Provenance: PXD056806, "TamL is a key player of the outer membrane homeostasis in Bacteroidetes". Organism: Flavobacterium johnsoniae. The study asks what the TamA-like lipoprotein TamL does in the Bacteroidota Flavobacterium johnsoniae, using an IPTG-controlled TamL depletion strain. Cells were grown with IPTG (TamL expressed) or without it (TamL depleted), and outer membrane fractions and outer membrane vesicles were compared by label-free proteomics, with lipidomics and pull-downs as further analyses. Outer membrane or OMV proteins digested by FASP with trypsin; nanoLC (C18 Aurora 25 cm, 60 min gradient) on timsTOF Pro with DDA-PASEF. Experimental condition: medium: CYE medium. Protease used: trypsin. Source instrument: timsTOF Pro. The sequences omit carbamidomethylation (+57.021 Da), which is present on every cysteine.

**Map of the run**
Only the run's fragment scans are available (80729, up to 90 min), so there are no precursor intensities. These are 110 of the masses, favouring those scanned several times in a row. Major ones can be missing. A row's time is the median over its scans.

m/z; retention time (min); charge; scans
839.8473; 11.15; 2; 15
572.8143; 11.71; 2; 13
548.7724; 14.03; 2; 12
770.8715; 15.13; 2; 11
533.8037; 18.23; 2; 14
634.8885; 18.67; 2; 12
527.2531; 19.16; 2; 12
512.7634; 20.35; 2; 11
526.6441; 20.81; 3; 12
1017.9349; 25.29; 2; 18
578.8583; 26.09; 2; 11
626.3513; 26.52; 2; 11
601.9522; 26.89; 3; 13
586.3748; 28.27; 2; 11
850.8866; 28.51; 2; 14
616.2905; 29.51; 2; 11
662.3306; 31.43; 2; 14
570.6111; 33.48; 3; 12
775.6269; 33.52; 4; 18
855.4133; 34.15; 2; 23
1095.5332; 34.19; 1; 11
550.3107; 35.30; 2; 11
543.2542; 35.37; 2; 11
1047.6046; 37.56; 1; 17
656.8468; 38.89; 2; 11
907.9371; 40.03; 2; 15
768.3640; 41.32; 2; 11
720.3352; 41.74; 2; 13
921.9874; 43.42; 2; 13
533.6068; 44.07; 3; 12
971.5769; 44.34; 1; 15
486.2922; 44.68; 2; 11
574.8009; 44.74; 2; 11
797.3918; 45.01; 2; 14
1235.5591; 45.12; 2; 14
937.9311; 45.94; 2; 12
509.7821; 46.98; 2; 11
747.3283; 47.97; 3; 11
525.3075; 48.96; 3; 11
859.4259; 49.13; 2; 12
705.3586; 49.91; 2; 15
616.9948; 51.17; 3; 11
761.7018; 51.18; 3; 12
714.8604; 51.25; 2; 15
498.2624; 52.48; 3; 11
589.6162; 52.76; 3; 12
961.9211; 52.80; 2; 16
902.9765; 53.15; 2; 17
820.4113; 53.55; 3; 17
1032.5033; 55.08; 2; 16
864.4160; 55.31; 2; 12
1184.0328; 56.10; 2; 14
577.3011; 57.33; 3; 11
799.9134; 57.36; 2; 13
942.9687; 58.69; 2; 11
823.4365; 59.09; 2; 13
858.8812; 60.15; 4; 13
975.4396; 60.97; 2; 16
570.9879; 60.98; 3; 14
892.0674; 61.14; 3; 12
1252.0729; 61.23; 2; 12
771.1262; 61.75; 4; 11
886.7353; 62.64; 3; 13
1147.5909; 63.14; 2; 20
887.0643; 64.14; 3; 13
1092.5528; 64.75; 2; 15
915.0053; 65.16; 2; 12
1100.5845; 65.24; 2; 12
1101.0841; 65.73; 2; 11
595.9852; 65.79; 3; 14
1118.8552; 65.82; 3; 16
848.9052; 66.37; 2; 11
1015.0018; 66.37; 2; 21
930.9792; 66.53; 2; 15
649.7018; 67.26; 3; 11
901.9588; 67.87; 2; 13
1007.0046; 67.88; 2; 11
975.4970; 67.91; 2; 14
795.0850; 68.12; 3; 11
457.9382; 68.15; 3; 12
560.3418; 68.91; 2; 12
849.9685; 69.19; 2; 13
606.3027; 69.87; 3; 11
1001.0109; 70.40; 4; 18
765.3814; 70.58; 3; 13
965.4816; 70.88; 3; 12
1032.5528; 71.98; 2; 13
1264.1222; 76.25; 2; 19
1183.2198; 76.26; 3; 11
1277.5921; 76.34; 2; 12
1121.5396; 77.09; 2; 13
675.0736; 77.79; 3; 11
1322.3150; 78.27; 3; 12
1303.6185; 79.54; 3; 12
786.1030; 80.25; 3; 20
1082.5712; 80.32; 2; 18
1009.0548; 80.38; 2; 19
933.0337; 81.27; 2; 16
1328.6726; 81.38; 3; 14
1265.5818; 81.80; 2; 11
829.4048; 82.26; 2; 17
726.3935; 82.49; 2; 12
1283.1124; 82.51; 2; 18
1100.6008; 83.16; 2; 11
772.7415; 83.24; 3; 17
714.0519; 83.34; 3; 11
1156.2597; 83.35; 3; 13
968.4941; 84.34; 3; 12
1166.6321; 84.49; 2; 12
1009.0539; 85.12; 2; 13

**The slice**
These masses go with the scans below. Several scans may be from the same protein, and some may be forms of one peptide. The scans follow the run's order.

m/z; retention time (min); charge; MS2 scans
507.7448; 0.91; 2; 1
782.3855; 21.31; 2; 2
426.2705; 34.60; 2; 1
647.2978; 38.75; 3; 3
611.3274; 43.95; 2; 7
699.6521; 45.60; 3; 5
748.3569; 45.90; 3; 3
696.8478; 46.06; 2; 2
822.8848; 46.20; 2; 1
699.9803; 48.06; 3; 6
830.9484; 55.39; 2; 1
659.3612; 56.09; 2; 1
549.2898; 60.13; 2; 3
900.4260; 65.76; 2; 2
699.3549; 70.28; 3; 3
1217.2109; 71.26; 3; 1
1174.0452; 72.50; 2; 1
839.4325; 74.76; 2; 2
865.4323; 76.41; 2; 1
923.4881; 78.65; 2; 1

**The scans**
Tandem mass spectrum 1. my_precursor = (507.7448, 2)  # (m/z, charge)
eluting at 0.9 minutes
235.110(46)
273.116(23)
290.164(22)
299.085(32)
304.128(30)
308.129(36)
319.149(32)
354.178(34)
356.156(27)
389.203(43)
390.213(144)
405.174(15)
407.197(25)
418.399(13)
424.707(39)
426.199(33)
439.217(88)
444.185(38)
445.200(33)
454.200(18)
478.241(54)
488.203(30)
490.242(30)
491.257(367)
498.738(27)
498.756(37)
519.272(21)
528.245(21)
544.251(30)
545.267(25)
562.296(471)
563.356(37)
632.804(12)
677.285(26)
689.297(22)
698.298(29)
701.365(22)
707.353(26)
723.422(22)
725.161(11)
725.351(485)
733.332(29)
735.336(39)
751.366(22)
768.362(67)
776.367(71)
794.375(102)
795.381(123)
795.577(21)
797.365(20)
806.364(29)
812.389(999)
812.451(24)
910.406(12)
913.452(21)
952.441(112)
Ion assignments: 390.213: y3+, 491.257: y4+, 562.296: y5+, 725.351: y6+, 812.389: y7+, 913.452: y8+, 545.267: y5-NH3+, 707.353: y6-H2O+, 354.178: y6-H2O++, 794.375: y7-H2O+, 498.738: parent-H2O++, 235.110: int. YA
Match: TTSYATTNR (prob. 99%)
Protein: Porin (Fjoh_1926, A5FIK3)

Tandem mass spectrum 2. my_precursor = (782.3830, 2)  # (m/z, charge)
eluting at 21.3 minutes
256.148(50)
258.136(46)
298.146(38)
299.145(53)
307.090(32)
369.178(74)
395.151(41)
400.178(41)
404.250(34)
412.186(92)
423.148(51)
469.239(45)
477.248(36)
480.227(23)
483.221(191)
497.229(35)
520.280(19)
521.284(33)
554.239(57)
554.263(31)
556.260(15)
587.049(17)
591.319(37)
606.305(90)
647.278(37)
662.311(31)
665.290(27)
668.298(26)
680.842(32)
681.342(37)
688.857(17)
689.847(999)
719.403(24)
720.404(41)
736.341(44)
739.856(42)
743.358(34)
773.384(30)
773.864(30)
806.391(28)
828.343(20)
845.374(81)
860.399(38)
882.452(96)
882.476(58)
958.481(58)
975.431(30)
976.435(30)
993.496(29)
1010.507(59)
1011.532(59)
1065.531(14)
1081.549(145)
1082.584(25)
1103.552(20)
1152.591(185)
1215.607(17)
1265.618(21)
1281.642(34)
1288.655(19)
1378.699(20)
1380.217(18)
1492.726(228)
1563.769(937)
Ion assignments: 404.250: y3+, 606.305: y5+, 719.403: y6+, 882.452: y7+, 1010.507: y8+, 1081.549: y9+, 1152.591: y10+, 1281.642: y11+, 1378.699: y12+, 689.847: y12++, 1492.726: y13+, 412.186: b4+, 483.221: b5+, 554.263: b6+, 845.374: b8+, 958.481: b9+, 993.496: y8-NH3+, 680.842: y12-H2O++, 681.342: y12-NH3++, 395.151: b4-NH3+, 665.290: b7-NH3+, 828.343: b8-NH3+, 773.384: parent-H2O++, 773.864: parent-NH3++, 1563.769: parent+, 369.178: int. PEAA
Match: ANPEAAQYISDKEK (prob. 99%)
Protein: Periplasmic chaperone PpiD (SAMN05444388_101527, A0A1M6QR55)

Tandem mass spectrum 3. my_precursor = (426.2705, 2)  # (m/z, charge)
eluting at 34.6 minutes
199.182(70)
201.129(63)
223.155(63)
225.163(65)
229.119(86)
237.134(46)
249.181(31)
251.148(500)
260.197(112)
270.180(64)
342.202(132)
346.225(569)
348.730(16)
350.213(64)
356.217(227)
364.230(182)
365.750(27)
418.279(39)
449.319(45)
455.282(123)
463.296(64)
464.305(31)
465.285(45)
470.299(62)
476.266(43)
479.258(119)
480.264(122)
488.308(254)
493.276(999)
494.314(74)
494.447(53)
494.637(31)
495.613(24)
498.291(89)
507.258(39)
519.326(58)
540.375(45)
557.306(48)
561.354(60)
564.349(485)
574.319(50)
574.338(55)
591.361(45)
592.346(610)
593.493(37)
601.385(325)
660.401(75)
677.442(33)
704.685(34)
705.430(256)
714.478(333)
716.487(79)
Ion assignments: 260.197: y2+, 488.308: y4+, 601.385: y5+, 714.478: y6+, 251.148: b2+, 364.230: b3+, 493.276: b4+, 592.346: b5+, 705.430: b6+, 470.299: y4-H2O+, 346.225: b3-H2O+, 574.338: b5-H2O+, 223.155: a2+, 465.285: a4+, 564.349: a5+, 229.119: int. EV, 342.202: int. IEV, 356.217: int. LIE
Match: HLIEVLK (prob. 50%) / HLLEVLK (prob. 50%)
The sequence fits with Ile and with Leu.
Protein: Periplasmic chaperone PpiD (SAMN05444388_101527, A0A1M6QR55)

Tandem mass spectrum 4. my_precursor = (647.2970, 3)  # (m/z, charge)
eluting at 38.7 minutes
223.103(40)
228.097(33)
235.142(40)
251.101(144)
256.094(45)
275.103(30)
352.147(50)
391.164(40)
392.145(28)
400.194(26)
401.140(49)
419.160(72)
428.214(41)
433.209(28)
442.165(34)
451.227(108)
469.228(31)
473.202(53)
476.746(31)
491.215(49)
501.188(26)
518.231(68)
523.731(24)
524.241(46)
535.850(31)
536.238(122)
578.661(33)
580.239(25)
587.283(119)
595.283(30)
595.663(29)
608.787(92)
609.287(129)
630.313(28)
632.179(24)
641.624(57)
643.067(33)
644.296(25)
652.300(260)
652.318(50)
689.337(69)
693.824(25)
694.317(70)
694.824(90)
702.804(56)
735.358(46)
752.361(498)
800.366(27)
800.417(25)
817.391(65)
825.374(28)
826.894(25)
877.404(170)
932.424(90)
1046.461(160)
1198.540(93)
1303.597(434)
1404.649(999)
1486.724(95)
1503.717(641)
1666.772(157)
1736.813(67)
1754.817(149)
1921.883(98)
Ion assignments: 451.227: y3+, 689.337: y5+, 817.391: y6+, 932.424: y7+, 1046.461: y8+, 523.731: y8++, 608.787: y10++, 1303.597: y11+, 652.300: y11++, 1404.649: y12+, 1503.717: y13+, 752.361: y13++, 1666.772: y14+, 877.404: y15++, 536.238: b5+, 800.366: y6-NH3+, 400.194: y6-H2O++, 1198.540: y10-H2O+, 693.824: y12-H2O++, 694.317: y12-NH3++, 825.374: y14-NH3++, 256.094: b3-H2O+, 419.160: b4-H2O+, 518.231: b5-H2O+, 641.624: parent-NH3+++, 251.101: int. SY, 609.287: y10++ M+1, 694.824: y12-NH3++ M+1
Match: GESYVTSGINDQTHFER (prob. 99%)
Protein: Porin (Fjoh_1926, A5FIK3)

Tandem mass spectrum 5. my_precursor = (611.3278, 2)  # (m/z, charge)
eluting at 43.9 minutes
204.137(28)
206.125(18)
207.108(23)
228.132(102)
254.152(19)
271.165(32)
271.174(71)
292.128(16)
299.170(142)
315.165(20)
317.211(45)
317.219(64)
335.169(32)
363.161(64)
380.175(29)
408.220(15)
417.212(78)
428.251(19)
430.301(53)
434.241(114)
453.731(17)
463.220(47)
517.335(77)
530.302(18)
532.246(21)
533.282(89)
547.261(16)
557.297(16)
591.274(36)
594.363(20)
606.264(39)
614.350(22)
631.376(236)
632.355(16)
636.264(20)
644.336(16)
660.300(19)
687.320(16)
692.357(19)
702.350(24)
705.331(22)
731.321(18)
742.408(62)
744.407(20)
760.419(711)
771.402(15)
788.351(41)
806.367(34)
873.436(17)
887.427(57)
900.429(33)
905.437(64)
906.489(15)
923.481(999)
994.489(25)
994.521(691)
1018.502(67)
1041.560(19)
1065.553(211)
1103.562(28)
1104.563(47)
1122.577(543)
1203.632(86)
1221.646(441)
Ion assignments: 204.137: y2+, 317.219: y3+, 430.301: y4+, 517.335: y5+, 631.376: y6+, 760.419: y7+, 923.481: y8+, 994.521: y9+, 1065.553: y10+, 533.282: y10++, 1122.577: y11+, 228.132: b3+, 299.170: b4+, 591.274: b6+, 705.331: b7+, 905.437: b9+, 1018.502: b10+, 614.350: y6-NH3+, 742.408: y7-H2O+, 453.731: y8-NH3++, 1104.563: y11-H2O+, 687.320: b7-H2O+, 887.427: b9-H2O+, 271.174: a4+, 1221.646: parent+, 315.165: int. NSL, 428.251: int. NSLL
Match: VGAAYENSLLGK (prob. 99%)
Protein: Porin (Fjoh_1926, A5FIK3)

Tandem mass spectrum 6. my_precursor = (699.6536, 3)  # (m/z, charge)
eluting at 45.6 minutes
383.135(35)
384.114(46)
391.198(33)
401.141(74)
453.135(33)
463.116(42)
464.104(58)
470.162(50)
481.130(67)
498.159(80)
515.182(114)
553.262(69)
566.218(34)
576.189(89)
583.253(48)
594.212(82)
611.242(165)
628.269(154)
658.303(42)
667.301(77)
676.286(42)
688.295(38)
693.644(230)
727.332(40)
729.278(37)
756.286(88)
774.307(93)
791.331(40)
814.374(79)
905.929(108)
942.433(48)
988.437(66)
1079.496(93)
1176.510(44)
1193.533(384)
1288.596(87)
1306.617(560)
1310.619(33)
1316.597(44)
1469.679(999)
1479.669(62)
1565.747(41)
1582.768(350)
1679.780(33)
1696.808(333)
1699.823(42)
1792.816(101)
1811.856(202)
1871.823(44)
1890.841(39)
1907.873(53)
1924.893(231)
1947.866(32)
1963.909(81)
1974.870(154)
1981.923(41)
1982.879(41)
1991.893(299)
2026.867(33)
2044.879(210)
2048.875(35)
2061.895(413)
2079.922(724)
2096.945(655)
Ion assignments: 553.262: y4+, 667.301: y5+, 814.374: y6+, 942.433: y7+, 1079.496: y8+, 1193.533: y9+, 1306.617: y10+, 1469.679: y11+, 1582.768: y12+, 1696.808: y13+, 905.929: y14++, 1924.893: y15+, 1981.923: y16+, 401.141: b4+, 515.182: b5+, 628.269: b6+, 791.331: b7+, 1176.510: y9-NH3+, 1288.596: y10-H2O+, 1565.747: y12-NH3+, 1679.780: y13-NH3+, 1907.873: y15-NH3+, 1963.909: y16-H2O+, 383.135: b4-H2O+, 384.114: b4-NH3+, 498.159: b5-NH3+, 611.242: b6-NH3+, 774.307: b7-NH3+, 693.644: parent-H2O+++, 2096.945: parent+, 391.198: int. NLY
Match: DGNNNLYINHQFNYENK (prob. 99%)
Protein: Porin (Fjoh_1926, A5FIK3)

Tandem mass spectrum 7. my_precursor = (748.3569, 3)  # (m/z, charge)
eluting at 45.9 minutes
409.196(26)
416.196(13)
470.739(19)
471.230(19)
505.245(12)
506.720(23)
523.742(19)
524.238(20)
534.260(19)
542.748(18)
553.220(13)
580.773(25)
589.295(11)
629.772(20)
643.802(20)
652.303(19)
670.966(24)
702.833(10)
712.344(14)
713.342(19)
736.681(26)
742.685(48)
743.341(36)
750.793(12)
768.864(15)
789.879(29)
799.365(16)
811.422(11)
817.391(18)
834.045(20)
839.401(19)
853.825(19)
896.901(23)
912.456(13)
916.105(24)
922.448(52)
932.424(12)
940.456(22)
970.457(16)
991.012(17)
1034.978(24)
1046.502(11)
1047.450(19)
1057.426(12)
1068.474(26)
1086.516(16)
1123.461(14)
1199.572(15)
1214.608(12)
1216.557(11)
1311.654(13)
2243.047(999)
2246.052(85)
Relative to scan 4, the neutral mass is about 303.18 Da heavier. Recurring here: scan 4's y6+, y7+, y8++ and y11++. Shifted by that mass: scan 4's b5+ to 839.401 (b7+ here).
Ion assignments: 817.391: y6+, 409.196: y6++, 932.424: y7+, 523.742: y8++, 1216.557: y10+, 652.303: y11++, 702.833: y12++, 839.401: b7+, 940.456: b8+, 470.739: b8++, 542.748: b10++, 1311.654: b12+, 896.901: b16++, 970.457: b17++, 1034.978: b18++, 643.802: y11-NH3++, 922.448: b8-H2O+, 505.245: b9-H2O++, 768.864: b14-H2O++, 912.456: a8+, 742.685: parent-NH3+++, 2243.047: parent+, 524.238: y8++ M+1
Match: RFGESYVTSGINDQTHFER (prob. 99%)
Protein: Porin (Fjoh_1926, A5FIK3)

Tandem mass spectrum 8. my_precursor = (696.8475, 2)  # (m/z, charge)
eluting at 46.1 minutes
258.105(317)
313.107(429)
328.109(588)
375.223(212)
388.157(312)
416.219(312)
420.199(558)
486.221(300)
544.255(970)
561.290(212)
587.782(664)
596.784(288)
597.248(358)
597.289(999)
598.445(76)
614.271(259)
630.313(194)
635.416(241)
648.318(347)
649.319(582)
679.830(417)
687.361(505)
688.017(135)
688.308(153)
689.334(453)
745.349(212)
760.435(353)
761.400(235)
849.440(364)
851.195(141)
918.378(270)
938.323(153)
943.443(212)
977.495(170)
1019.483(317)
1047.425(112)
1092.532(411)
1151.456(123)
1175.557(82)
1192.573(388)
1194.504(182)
Ion assignments: 561.290: y5+, 648.318: y6+, 761.400: y7+, 977.495: y9+, 1192.573: y11+, 596.784: y11++, 416.219: b4+, 1175.557: b11+, 544.255: y5-NH3+, 630.313: y6-H2O+, 587.782: y11-H2O++, 614.271: b6-H2O+
Match: SITNQ[Deamidated]SLSDLDAK (prob. 95%)
Protein: Porin (Fjoh_1926, A5FIK3)

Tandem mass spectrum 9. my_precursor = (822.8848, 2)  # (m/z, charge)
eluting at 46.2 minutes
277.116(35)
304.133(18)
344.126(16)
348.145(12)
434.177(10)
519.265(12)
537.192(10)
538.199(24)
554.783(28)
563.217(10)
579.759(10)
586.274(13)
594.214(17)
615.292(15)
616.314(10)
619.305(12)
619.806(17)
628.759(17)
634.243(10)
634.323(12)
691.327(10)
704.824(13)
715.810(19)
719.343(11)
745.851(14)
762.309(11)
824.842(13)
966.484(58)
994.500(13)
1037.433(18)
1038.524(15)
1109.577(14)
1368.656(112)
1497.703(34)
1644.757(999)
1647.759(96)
Ion assignments: 966.484: y9+, 519.265: y10++, 554.783: y11++, 619.305: y12++, 1368.656: y13+, 1497.703: y14+, 277.116: b2+, 537.192: b4+, 1037.433: b9+, 1644.757: parent+, 619.806: y12++ M+1
Match: FEMEAADKDFAATAK (prob. 99%)
Protein: Periplasmic chaperone PpiD (SAMN05444388_101527, A0A1M6QR55)

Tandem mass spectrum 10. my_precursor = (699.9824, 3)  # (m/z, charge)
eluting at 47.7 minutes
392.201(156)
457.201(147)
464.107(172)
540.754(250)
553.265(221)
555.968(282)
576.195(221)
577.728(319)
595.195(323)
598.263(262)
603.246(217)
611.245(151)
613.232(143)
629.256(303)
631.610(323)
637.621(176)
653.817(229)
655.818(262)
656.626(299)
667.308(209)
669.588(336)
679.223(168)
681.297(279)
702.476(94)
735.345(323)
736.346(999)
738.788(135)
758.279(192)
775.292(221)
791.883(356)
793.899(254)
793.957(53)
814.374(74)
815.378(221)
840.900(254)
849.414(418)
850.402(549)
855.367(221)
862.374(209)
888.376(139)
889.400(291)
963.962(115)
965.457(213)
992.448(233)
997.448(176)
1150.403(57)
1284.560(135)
Against scan 6, the neutral mass is about 0.99 Da heavier. The peaks in common include scan 6's y4+, y5+ and y6+. Moved by the same mass: that scan's b6+ to 629.256.
Ion assignments: 553.265: y4+, 667.308: y5+, 814.374: y6+, 653.817: y10++, 735.345: y11++, 791.883: y12++, 849.414: y13++, 629.256: b6+, 1284.560: b11+, 840.900: y13-NH3++, 611.245: b6-H2O+, 775.292: b7-NH3+, 888.376: b8-NH3+
Match: DGNNN[Deamidated]LYINHQFNYENK (prob. 65%) / DGN[Deamidated]NNLYINHQFNYENK (prob. 10%) / DGNN[Deamidated]NLYINHQFNYENK (prob. 10%)
The peaks do not settle the modification site.
Protein: Porin (Fjoh_1926, A5FIK3)

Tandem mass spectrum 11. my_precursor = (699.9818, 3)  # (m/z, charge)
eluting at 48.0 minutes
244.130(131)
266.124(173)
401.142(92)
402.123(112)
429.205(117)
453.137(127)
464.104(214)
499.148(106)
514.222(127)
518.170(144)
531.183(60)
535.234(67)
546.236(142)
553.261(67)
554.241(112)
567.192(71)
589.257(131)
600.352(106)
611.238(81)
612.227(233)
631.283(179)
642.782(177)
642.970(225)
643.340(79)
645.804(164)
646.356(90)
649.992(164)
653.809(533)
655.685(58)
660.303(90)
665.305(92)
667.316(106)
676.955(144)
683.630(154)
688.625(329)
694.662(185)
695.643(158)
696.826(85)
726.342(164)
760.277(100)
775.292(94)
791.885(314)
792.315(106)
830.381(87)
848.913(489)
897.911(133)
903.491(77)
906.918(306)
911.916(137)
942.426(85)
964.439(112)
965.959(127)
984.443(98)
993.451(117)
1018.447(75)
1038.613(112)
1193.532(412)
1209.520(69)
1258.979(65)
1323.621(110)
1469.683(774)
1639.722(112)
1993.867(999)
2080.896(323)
Against scan 6, this peptide measures about 0.98 Da heavier. Recurring here: that scan's y4+, y5+, y7+, y9+ and y11+. Shifted by that mass: that scan's b4+ to 402.123, b7+ to 792.315.
Ion assignments: 553.261: y4+, 667.316: y5+, 942.426: y7+, 1193.532: y9+, 653.809: y10++, 1469.683: y11+, 791.885: y12++, 848.913: y13++, 402.123: b4+, 792.315: b7+, 642.782: b11++, 244.130: y2-NH3+, 726.342: y11-H2O++, 897.911: y14-NH3++, 499.148: b5-NH3+, 611.238: b6-H2O+, 612.227: b6-NH3+, 775.292: b7-NH3+, 401.142: int. GNN[Deamidated]N
Match: DGNN[Deamidated]NLYINHQFNYENK (prob. 50%) / DGN[Deamidated]NNLYINHQFNYENK (prob. 45%)
The peaks do not settle the modification site.
Protein: Porin (Fjoh_1926, A5FIK3)

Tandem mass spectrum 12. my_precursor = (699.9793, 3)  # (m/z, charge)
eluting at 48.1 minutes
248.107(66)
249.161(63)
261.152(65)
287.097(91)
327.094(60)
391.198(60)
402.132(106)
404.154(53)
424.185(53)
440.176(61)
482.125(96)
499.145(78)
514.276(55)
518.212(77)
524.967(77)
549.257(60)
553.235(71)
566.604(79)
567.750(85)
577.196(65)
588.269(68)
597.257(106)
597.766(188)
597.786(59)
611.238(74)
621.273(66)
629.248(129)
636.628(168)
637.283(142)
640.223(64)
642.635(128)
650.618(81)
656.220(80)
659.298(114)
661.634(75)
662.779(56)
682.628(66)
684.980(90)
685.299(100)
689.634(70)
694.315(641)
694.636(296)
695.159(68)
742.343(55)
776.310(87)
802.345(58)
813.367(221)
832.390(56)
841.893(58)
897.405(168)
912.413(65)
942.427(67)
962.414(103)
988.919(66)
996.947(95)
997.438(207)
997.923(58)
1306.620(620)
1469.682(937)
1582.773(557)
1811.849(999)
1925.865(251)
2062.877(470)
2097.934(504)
Against scan 6, this peptide measures about 0.98 Da heavier. The peaks in common include scan 6's y7+, y10+, y11+ and y12+. Moved by the same mass: that scan's b6+ to 629.248, y15+ to 1925.865.
Ion assignments: 261.152: y2+, 942.427: y7+, 1306.620: y10+, 1469.682: y11+, 1582.773: y12+, 1811.849: y14+, 1925.865: y15+, 661.634: y16+++, 287.097: b3+, 402.132: b4+, 629.248: b6+, 588.269: y9-H2O++, 897.405: y14-H2O++, 499.145: b5-NH3+, 611.238: b6-H2O+, 694.315: parent-NH3+++, 2097.934: parent+, 391.198: int. NLY
Match: DGNN[Deamidated]NLYINHQFNYENK (prob. 65%) / DGNNN[Deamidated]LYINHQFNYENK (prob. 15%) / DGN[Deamidated]NNLYINHQFNYENK (prob. 15%)
The peaks do not settle the modification site.
Protein: Porin (Fjoh_1926, A5FIK3)

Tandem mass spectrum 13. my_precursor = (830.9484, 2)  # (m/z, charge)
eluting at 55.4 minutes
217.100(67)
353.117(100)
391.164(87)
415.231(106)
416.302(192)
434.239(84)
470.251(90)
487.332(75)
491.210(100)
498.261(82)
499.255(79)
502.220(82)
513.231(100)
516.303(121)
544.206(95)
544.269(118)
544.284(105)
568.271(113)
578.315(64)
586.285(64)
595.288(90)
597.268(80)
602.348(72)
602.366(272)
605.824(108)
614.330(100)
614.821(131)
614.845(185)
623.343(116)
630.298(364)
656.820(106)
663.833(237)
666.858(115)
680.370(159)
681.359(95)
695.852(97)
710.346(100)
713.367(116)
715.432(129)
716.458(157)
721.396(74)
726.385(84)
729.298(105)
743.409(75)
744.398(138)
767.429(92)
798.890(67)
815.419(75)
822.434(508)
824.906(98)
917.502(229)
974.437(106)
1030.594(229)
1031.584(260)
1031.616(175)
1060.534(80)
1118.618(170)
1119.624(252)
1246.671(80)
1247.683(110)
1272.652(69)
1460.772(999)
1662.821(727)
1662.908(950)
Ion assignments: 416.302: y3+, 487.332: y4+, 602.366: y5+, 715.432: y6+, 917.502: y8+, 1030.594: y9+, 623.343: y11++, 680.370: y12++, 1460.772: y13+, 544.269: b5+, 744.398: b7+, 614.330: y11-H2O++, 614.821: y11-NH3++, 726.385: b7-H2O+, 822.434: parent-NH3++
Match: SITNQSLSDLDAKLR (prob. 99%)
Protein: Porin (Fjoh_1926, A5FIK3)

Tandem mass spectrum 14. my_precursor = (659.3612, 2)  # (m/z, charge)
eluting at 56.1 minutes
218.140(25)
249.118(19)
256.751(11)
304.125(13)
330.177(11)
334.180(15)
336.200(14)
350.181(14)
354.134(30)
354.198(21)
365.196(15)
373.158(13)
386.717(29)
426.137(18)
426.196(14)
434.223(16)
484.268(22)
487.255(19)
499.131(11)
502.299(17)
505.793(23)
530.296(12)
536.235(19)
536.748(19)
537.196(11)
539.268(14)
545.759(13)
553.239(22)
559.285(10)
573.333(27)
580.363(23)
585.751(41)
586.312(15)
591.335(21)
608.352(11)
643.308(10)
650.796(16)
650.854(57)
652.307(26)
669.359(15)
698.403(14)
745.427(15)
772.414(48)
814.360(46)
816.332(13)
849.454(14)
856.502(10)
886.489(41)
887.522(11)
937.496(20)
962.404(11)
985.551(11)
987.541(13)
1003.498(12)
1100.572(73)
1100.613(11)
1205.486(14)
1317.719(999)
Ion assignments: 434.223: y4+, 937.496: y8+, 608.352: b5+, 985.551: b8+, 1100.572: b9+, 586.312: b10++, 591.335: b5-NH3+, 484.268: b8-H2O++, 650.854: parent-NH3++, 1317.719: parent+
Match: [Gln->pyro-Glu]-QRLQVYLTDAK (prob. 90%)
Protein: Porin (Fjoh_1926, A5FIK3)

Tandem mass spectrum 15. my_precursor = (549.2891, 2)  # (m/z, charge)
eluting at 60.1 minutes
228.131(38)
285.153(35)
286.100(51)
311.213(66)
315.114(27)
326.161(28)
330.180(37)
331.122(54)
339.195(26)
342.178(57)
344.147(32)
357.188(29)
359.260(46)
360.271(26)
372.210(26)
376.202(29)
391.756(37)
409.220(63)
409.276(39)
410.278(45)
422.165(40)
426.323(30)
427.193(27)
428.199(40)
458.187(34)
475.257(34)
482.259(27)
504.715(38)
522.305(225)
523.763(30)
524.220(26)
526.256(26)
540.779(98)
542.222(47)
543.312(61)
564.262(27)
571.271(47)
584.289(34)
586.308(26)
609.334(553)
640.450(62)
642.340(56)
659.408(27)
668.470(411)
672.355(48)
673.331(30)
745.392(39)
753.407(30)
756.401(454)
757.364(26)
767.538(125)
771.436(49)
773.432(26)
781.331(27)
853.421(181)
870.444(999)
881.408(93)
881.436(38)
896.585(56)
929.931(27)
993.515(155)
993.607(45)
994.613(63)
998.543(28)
Ion assignments: 409.220: y3+, 522.305: y4+, 609.334: y5+, 756.401: y6+, 870.444: y7+, 228.131: b2+, 342.178: b3+, 853.421: y7-NH3+, 540.779: parent-NH3++
Match: NLNFSIAYR (prob. 99%)
Protein: Porin (Fjoh_1926, A5FIK3)
Probably mixed in: NSEVPVLVIK, charge 2, m/z 549.33; its peaks: 331.122: b3+, 668.470: y6+, 767.538: y7+, 896.585: y8+

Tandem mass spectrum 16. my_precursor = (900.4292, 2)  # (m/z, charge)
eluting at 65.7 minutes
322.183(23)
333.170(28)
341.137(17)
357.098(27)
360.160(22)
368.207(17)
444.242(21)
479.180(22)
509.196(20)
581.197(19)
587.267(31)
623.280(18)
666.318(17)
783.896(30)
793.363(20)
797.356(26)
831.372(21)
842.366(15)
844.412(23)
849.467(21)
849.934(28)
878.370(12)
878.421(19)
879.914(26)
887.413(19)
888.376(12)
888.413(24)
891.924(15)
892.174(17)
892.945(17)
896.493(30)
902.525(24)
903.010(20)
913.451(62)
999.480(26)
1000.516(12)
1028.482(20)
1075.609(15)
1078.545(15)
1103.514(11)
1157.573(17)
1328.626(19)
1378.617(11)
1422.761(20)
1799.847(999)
Ion assignments: 322.183: y2+, 913.451: y7+, 1028.482: y8+, 1328.626: y11+, 793.363: y14++, 587.267: b6+, 887.413: b9+, 891.924: parent-NH3++, 1799.847: parent+
Match: DVGSIDGKDISFEDFR (prob. 90%)
Protein: Periplasmic chaperone PpiD (SAMN05444388_101527, A0A1M6QR55)

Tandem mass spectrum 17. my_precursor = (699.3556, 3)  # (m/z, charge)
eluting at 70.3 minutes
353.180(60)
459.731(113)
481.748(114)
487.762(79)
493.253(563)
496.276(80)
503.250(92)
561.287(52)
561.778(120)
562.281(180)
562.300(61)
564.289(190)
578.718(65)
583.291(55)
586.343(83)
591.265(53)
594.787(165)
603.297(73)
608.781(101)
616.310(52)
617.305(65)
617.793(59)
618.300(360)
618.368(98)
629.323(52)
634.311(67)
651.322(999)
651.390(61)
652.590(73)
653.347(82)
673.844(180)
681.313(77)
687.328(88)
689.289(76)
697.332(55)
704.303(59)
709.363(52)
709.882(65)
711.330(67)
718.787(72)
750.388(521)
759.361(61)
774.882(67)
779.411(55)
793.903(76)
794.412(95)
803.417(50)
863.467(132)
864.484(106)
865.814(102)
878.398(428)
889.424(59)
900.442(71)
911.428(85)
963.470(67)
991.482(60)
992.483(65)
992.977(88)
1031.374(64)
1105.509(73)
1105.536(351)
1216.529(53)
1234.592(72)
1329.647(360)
Ion assignments: 493.253: y4+, 564.289: y5+, 651.322: y6+, 750.388: y7+, 863.467: y8+, 496.276: y9++, 963.470: y17++, 878.398: b8+, 991.482: b9+, 1105.536: b10+, 617.305: b11++, 673.844: b12++, 487.762: y9-NH3++, 583.291: b6-NH3+, 697.332: b7-H2O+, 608.781: b11-NH3++, 1329.647: b12-NH3+, 793.903: b15-NH3++, 794.412: b15-NH3++ M+1, 992.483: b9+ M+1
Match: GLRSEGDYINQLVSAGNFR (prob. 99%)
Protein: Porin (Fjoh_1926, A5FIK3)

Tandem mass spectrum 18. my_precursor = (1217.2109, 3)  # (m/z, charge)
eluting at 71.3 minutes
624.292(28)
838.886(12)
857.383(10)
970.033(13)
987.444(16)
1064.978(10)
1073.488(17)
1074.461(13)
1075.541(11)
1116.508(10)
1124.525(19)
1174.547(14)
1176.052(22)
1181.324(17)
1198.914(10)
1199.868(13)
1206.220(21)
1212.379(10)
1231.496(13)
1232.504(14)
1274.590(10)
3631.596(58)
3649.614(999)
Ion assignments: 624.292: y6+, 987.444: y9+, 1231.496: y11+, 1073.488: b19++, 1174.547: b21++, 1274.590: b23++, 857.383: y17-H2O++, 1064.978: b19-NH3++, 3649.614: parent+, 1232.504: y11+ M+1
Match: ALNVHYTYQDNLNEENGGITTAEDFESGSADFK (prob. 60%) / another sequence or form (prob. 40%)
Protein: Porin (Fjoh_1926, A5FIK3), if the peptide is right

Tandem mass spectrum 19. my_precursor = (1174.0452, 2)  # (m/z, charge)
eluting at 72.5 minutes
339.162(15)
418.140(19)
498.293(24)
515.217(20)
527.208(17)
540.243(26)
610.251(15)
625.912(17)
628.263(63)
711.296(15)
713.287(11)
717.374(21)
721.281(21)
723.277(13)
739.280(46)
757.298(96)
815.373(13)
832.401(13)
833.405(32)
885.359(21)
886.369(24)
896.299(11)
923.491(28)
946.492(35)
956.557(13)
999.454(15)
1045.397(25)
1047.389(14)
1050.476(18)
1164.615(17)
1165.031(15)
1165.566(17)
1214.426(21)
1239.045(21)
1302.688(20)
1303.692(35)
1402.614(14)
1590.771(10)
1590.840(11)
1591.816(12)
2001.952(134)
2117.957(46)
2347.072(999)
Ion assignments: 717.374: y6+, 832.401: y7+, 1302.688: y11+, 1590.771: y13+, 2001.952: y17+, 628.263: b6+, 757.298: b7+, 885.359: b8+, 1045.397: b9+, 1402.614: b12+, 815.373: y7-NH3+, 1050.476: y18-NH3++, 610.251: b6-H2O+, 739.280: b7-H2O+, 1165.031: parent-H2O++, 2347.072: parent+, 418.140: int. EQC, 540.243: int. PNAEQ
Match: TEDPNAEQCPFLIDEDNVLK (prob. 90%)
Protein: Transcriptional regulator, AraC family (SAMN05444388_108118, A0A1M5REC4)

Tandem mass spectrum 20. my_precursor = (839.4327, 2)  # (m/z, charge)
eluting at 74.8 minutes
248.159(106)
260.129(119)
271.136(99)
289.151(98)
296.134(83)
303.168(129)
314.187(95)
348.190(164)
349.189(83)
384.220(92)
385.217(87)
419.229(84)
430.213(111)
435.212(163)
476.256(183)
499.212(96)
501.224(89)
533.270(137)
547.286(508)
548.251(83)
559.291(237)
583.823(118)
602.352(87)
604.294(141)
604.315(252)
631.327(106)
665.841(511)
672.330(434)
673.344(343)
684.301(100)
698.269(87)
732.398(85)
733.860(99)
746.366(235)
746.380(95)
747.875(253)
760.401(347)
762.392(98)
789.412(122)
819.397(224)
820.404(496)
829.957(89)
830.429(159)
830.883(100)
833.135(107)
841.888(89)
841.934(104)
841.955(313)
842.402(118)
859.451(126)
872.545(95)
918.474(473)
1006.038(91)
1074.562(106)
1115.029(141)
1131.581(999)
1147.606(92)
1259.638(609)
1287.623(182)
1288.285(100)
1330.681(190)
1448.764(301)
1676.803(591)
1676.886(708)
Ion assignments: 248.159: y2+, 672.330: y5+, 819.397: y6+, 918.474: y7+, 1074.562: y9+, 1131.581: y10+, 1259.638: y11+, 1330.681: y12+, 665.841: y12++, 348.190: b3+, 419.229: b4+, 547.286: b5+, 604.315: b6+, 760.401: b8+, 859.451: b9+, 732.398: a8+, 830.429: parent-H2O++
Match: ALYAQGGVVFNYFTK (prob. 99%)
Protein: Porin (Fjoh_1926, A5FIK3)

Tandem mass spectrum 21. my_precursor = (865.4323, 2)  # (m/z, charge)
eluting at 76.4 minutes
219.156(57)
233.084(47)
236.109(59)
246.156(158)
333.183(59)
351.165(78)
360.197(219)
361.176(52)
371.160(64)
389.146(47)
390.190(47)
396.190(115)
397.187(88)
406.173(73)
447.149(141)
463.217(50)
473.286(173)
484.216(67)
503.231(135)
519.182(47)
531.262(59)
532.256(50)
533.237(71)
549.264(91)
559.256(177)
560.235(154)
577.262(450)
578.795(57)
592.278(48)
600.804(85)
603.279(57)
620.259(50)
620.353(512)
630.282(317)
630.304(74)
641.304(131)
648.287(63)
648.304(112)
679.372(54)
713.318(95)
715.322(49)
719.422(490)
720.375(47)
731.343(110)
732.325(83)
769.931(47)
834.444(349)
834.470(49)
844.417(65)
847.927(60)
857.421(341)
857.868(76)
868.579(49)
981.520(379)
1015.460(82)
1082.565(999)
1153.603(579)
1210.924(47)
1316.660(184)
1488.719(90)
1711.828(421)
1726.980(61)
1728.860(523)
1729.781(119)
Ion assignments: 246.156: y2+, 360.197: y3+, 473.286: y4+, 620.353: y5+, 719.422: y6+, 834.444: y7+, 981.520: y8+, 1082.565: y9+, 1153.603: y10+, 1316.660: y11+, 577.262: b5+, 648.304: b6+, 396.190: b4-H2O+, 559.256: b5-H2O+, 560.235: b5-NH3+, 630.282: b6-H2O+, 731.343: b7-H2O+, 732.325: b7-NH3+, 549.264: a5+, 406.173: int. GNYA, 463.217: int. TFDV
Match: EIGNYATFDVFINAR (prob. 99%)
Protein: Porin (Fjoh_1926, A5FIK3)

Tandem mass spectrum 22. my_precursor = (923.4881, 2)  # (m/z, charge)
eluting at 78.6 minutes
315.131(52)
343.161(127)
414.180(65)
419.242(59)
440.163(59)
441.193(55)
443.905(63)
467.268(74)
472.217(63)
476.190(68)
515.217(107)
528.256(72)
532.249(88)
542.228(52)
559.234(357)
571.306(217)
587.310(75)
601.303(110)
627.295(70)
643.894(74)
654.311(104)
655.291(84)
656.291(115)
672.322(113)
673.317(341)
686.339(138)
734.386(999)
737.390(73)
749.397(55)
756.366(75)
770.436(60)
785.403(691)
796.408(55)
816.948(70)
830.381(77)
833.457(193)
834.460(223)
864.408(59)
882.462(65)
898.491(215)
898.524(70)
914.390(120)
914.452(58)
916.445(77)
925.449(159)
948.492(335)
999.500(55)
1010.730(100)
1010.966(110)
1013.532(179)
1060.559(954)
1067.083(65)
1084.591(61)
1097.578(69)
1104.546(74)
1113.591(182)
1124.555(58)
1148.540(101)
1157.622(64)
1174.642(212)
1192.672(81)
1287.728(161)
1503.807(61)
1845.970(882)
Ion assignments: 734.386: y6+, 833.457: y7+, 948.492: y8+, 1174.642: y10+, 1287.728: y11+, 1503.807: y13+, 343.161: b3+, 559.234: b5+, 672.322: b6+, 785.403: b7+, 898.491: b8+, 1013.532: b9+, 1157.622: y10-NH3+, 654.311: b6-H2O+, 655.291: b6-NH3+, 1845.970: parent+
Match: VDQSELILN[Deamidated]VPDFVTR (prob. 90%)
Protein: Porin (Fjoh_1926, A5FIK3)

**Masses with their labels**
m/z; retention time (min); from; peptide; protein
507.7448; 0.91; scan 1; TTSYATTNR; Porin (A5FIK3)
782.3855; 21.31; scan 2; ANPEAAQYISDKEK; Periplasmic chaperone PpiD (A0A1M6QR55)
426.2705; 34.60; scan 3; HLIEVLK (I or L uncertain); Periplasmic chaperone PpiD (A0A1M6QR55)
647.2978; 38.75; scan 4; GESYVTSGINDQTHFER; Porin (A5FIK3)
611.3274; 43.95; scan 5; VGAAYENSLLGK; Porin (A5FIK3)
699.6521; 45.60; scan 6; DGNNNLYINHQFNYENK; Porin (A5FIK3)
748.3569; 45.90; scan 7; RFGESYVTSGINDQTHFER; Porin (A5FIK3)
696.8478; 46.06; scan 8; SITNQ[Deamidated]SLSDLDAK; Porin (A5FIK3)
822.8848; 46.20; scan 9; FEMEAADKDFAATAK; Periplasmic chaperone PpiD (A0A1M6QR55)
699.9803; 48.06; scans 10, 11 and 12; DGNN[Deamidated]NLYINHQFNYENK (site uncertain); Porin (A5FIK3)
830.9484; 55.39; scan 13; SITNQSLSDLDAKLR; Porin (A5FIK3)
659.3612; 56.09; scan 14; [Gln->pyro-Glu]-QRLQVYLTDAK; Porin (A5FIK3)
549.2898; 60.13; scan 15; NLNFSIAYR; Porin (A5FIK3)
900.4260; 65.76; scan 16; DVGSIDGKDISFEDFR; Periplasmic chaperone PpiD (A0A1M6QR55)
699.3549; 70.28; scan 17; GLRSEGDYINQLVSAGNFR; Porin (A5FIK3)
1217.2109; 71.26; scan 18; ALNVHYTYQDNLNEENGGITTAEDFESGSADFK (uncertain); Porin (A5FIK3), if the peptide is right
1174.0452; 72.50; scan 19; TEDPNAEQCPFLIDEDNVLK; Transcriptional regulator, AraC family (A0A1M5REC4)
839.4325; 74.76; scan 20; ALYAQGGVVFNYFTK; Porin (A5FIK3)
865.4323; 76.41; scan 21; EIGNYATFDVFINAR; Porin (A5FIK3)
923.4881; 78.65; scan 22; VDQSELILN[Deamidated]VPDFVTR; Porin (A5FIK3)

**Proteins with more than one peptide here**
- Scans 1, 4, 5, 6, 7, 8, 10, 11, 12, 13, 14, 15, 17, 20, 21 and 22: 13 peptides of Porin (Fjoh_1926, A5FIK3). These scans cover residues 164-191, 193-201, 239-249, 269-285, 307-325, 330-341, 398-412, 536-551, 564-578 and 598-612 of its 657 residues. Scan 18 may belong here too.
- Scans 2, 3, 9 and 16: 4 peptides of Periplasmic chaperone PpiD (SAMN05444388_101527, A0A1M6QR55). These scans cover residues 42-57, 104-110, 139-152 and 478-492 of its 699 residues.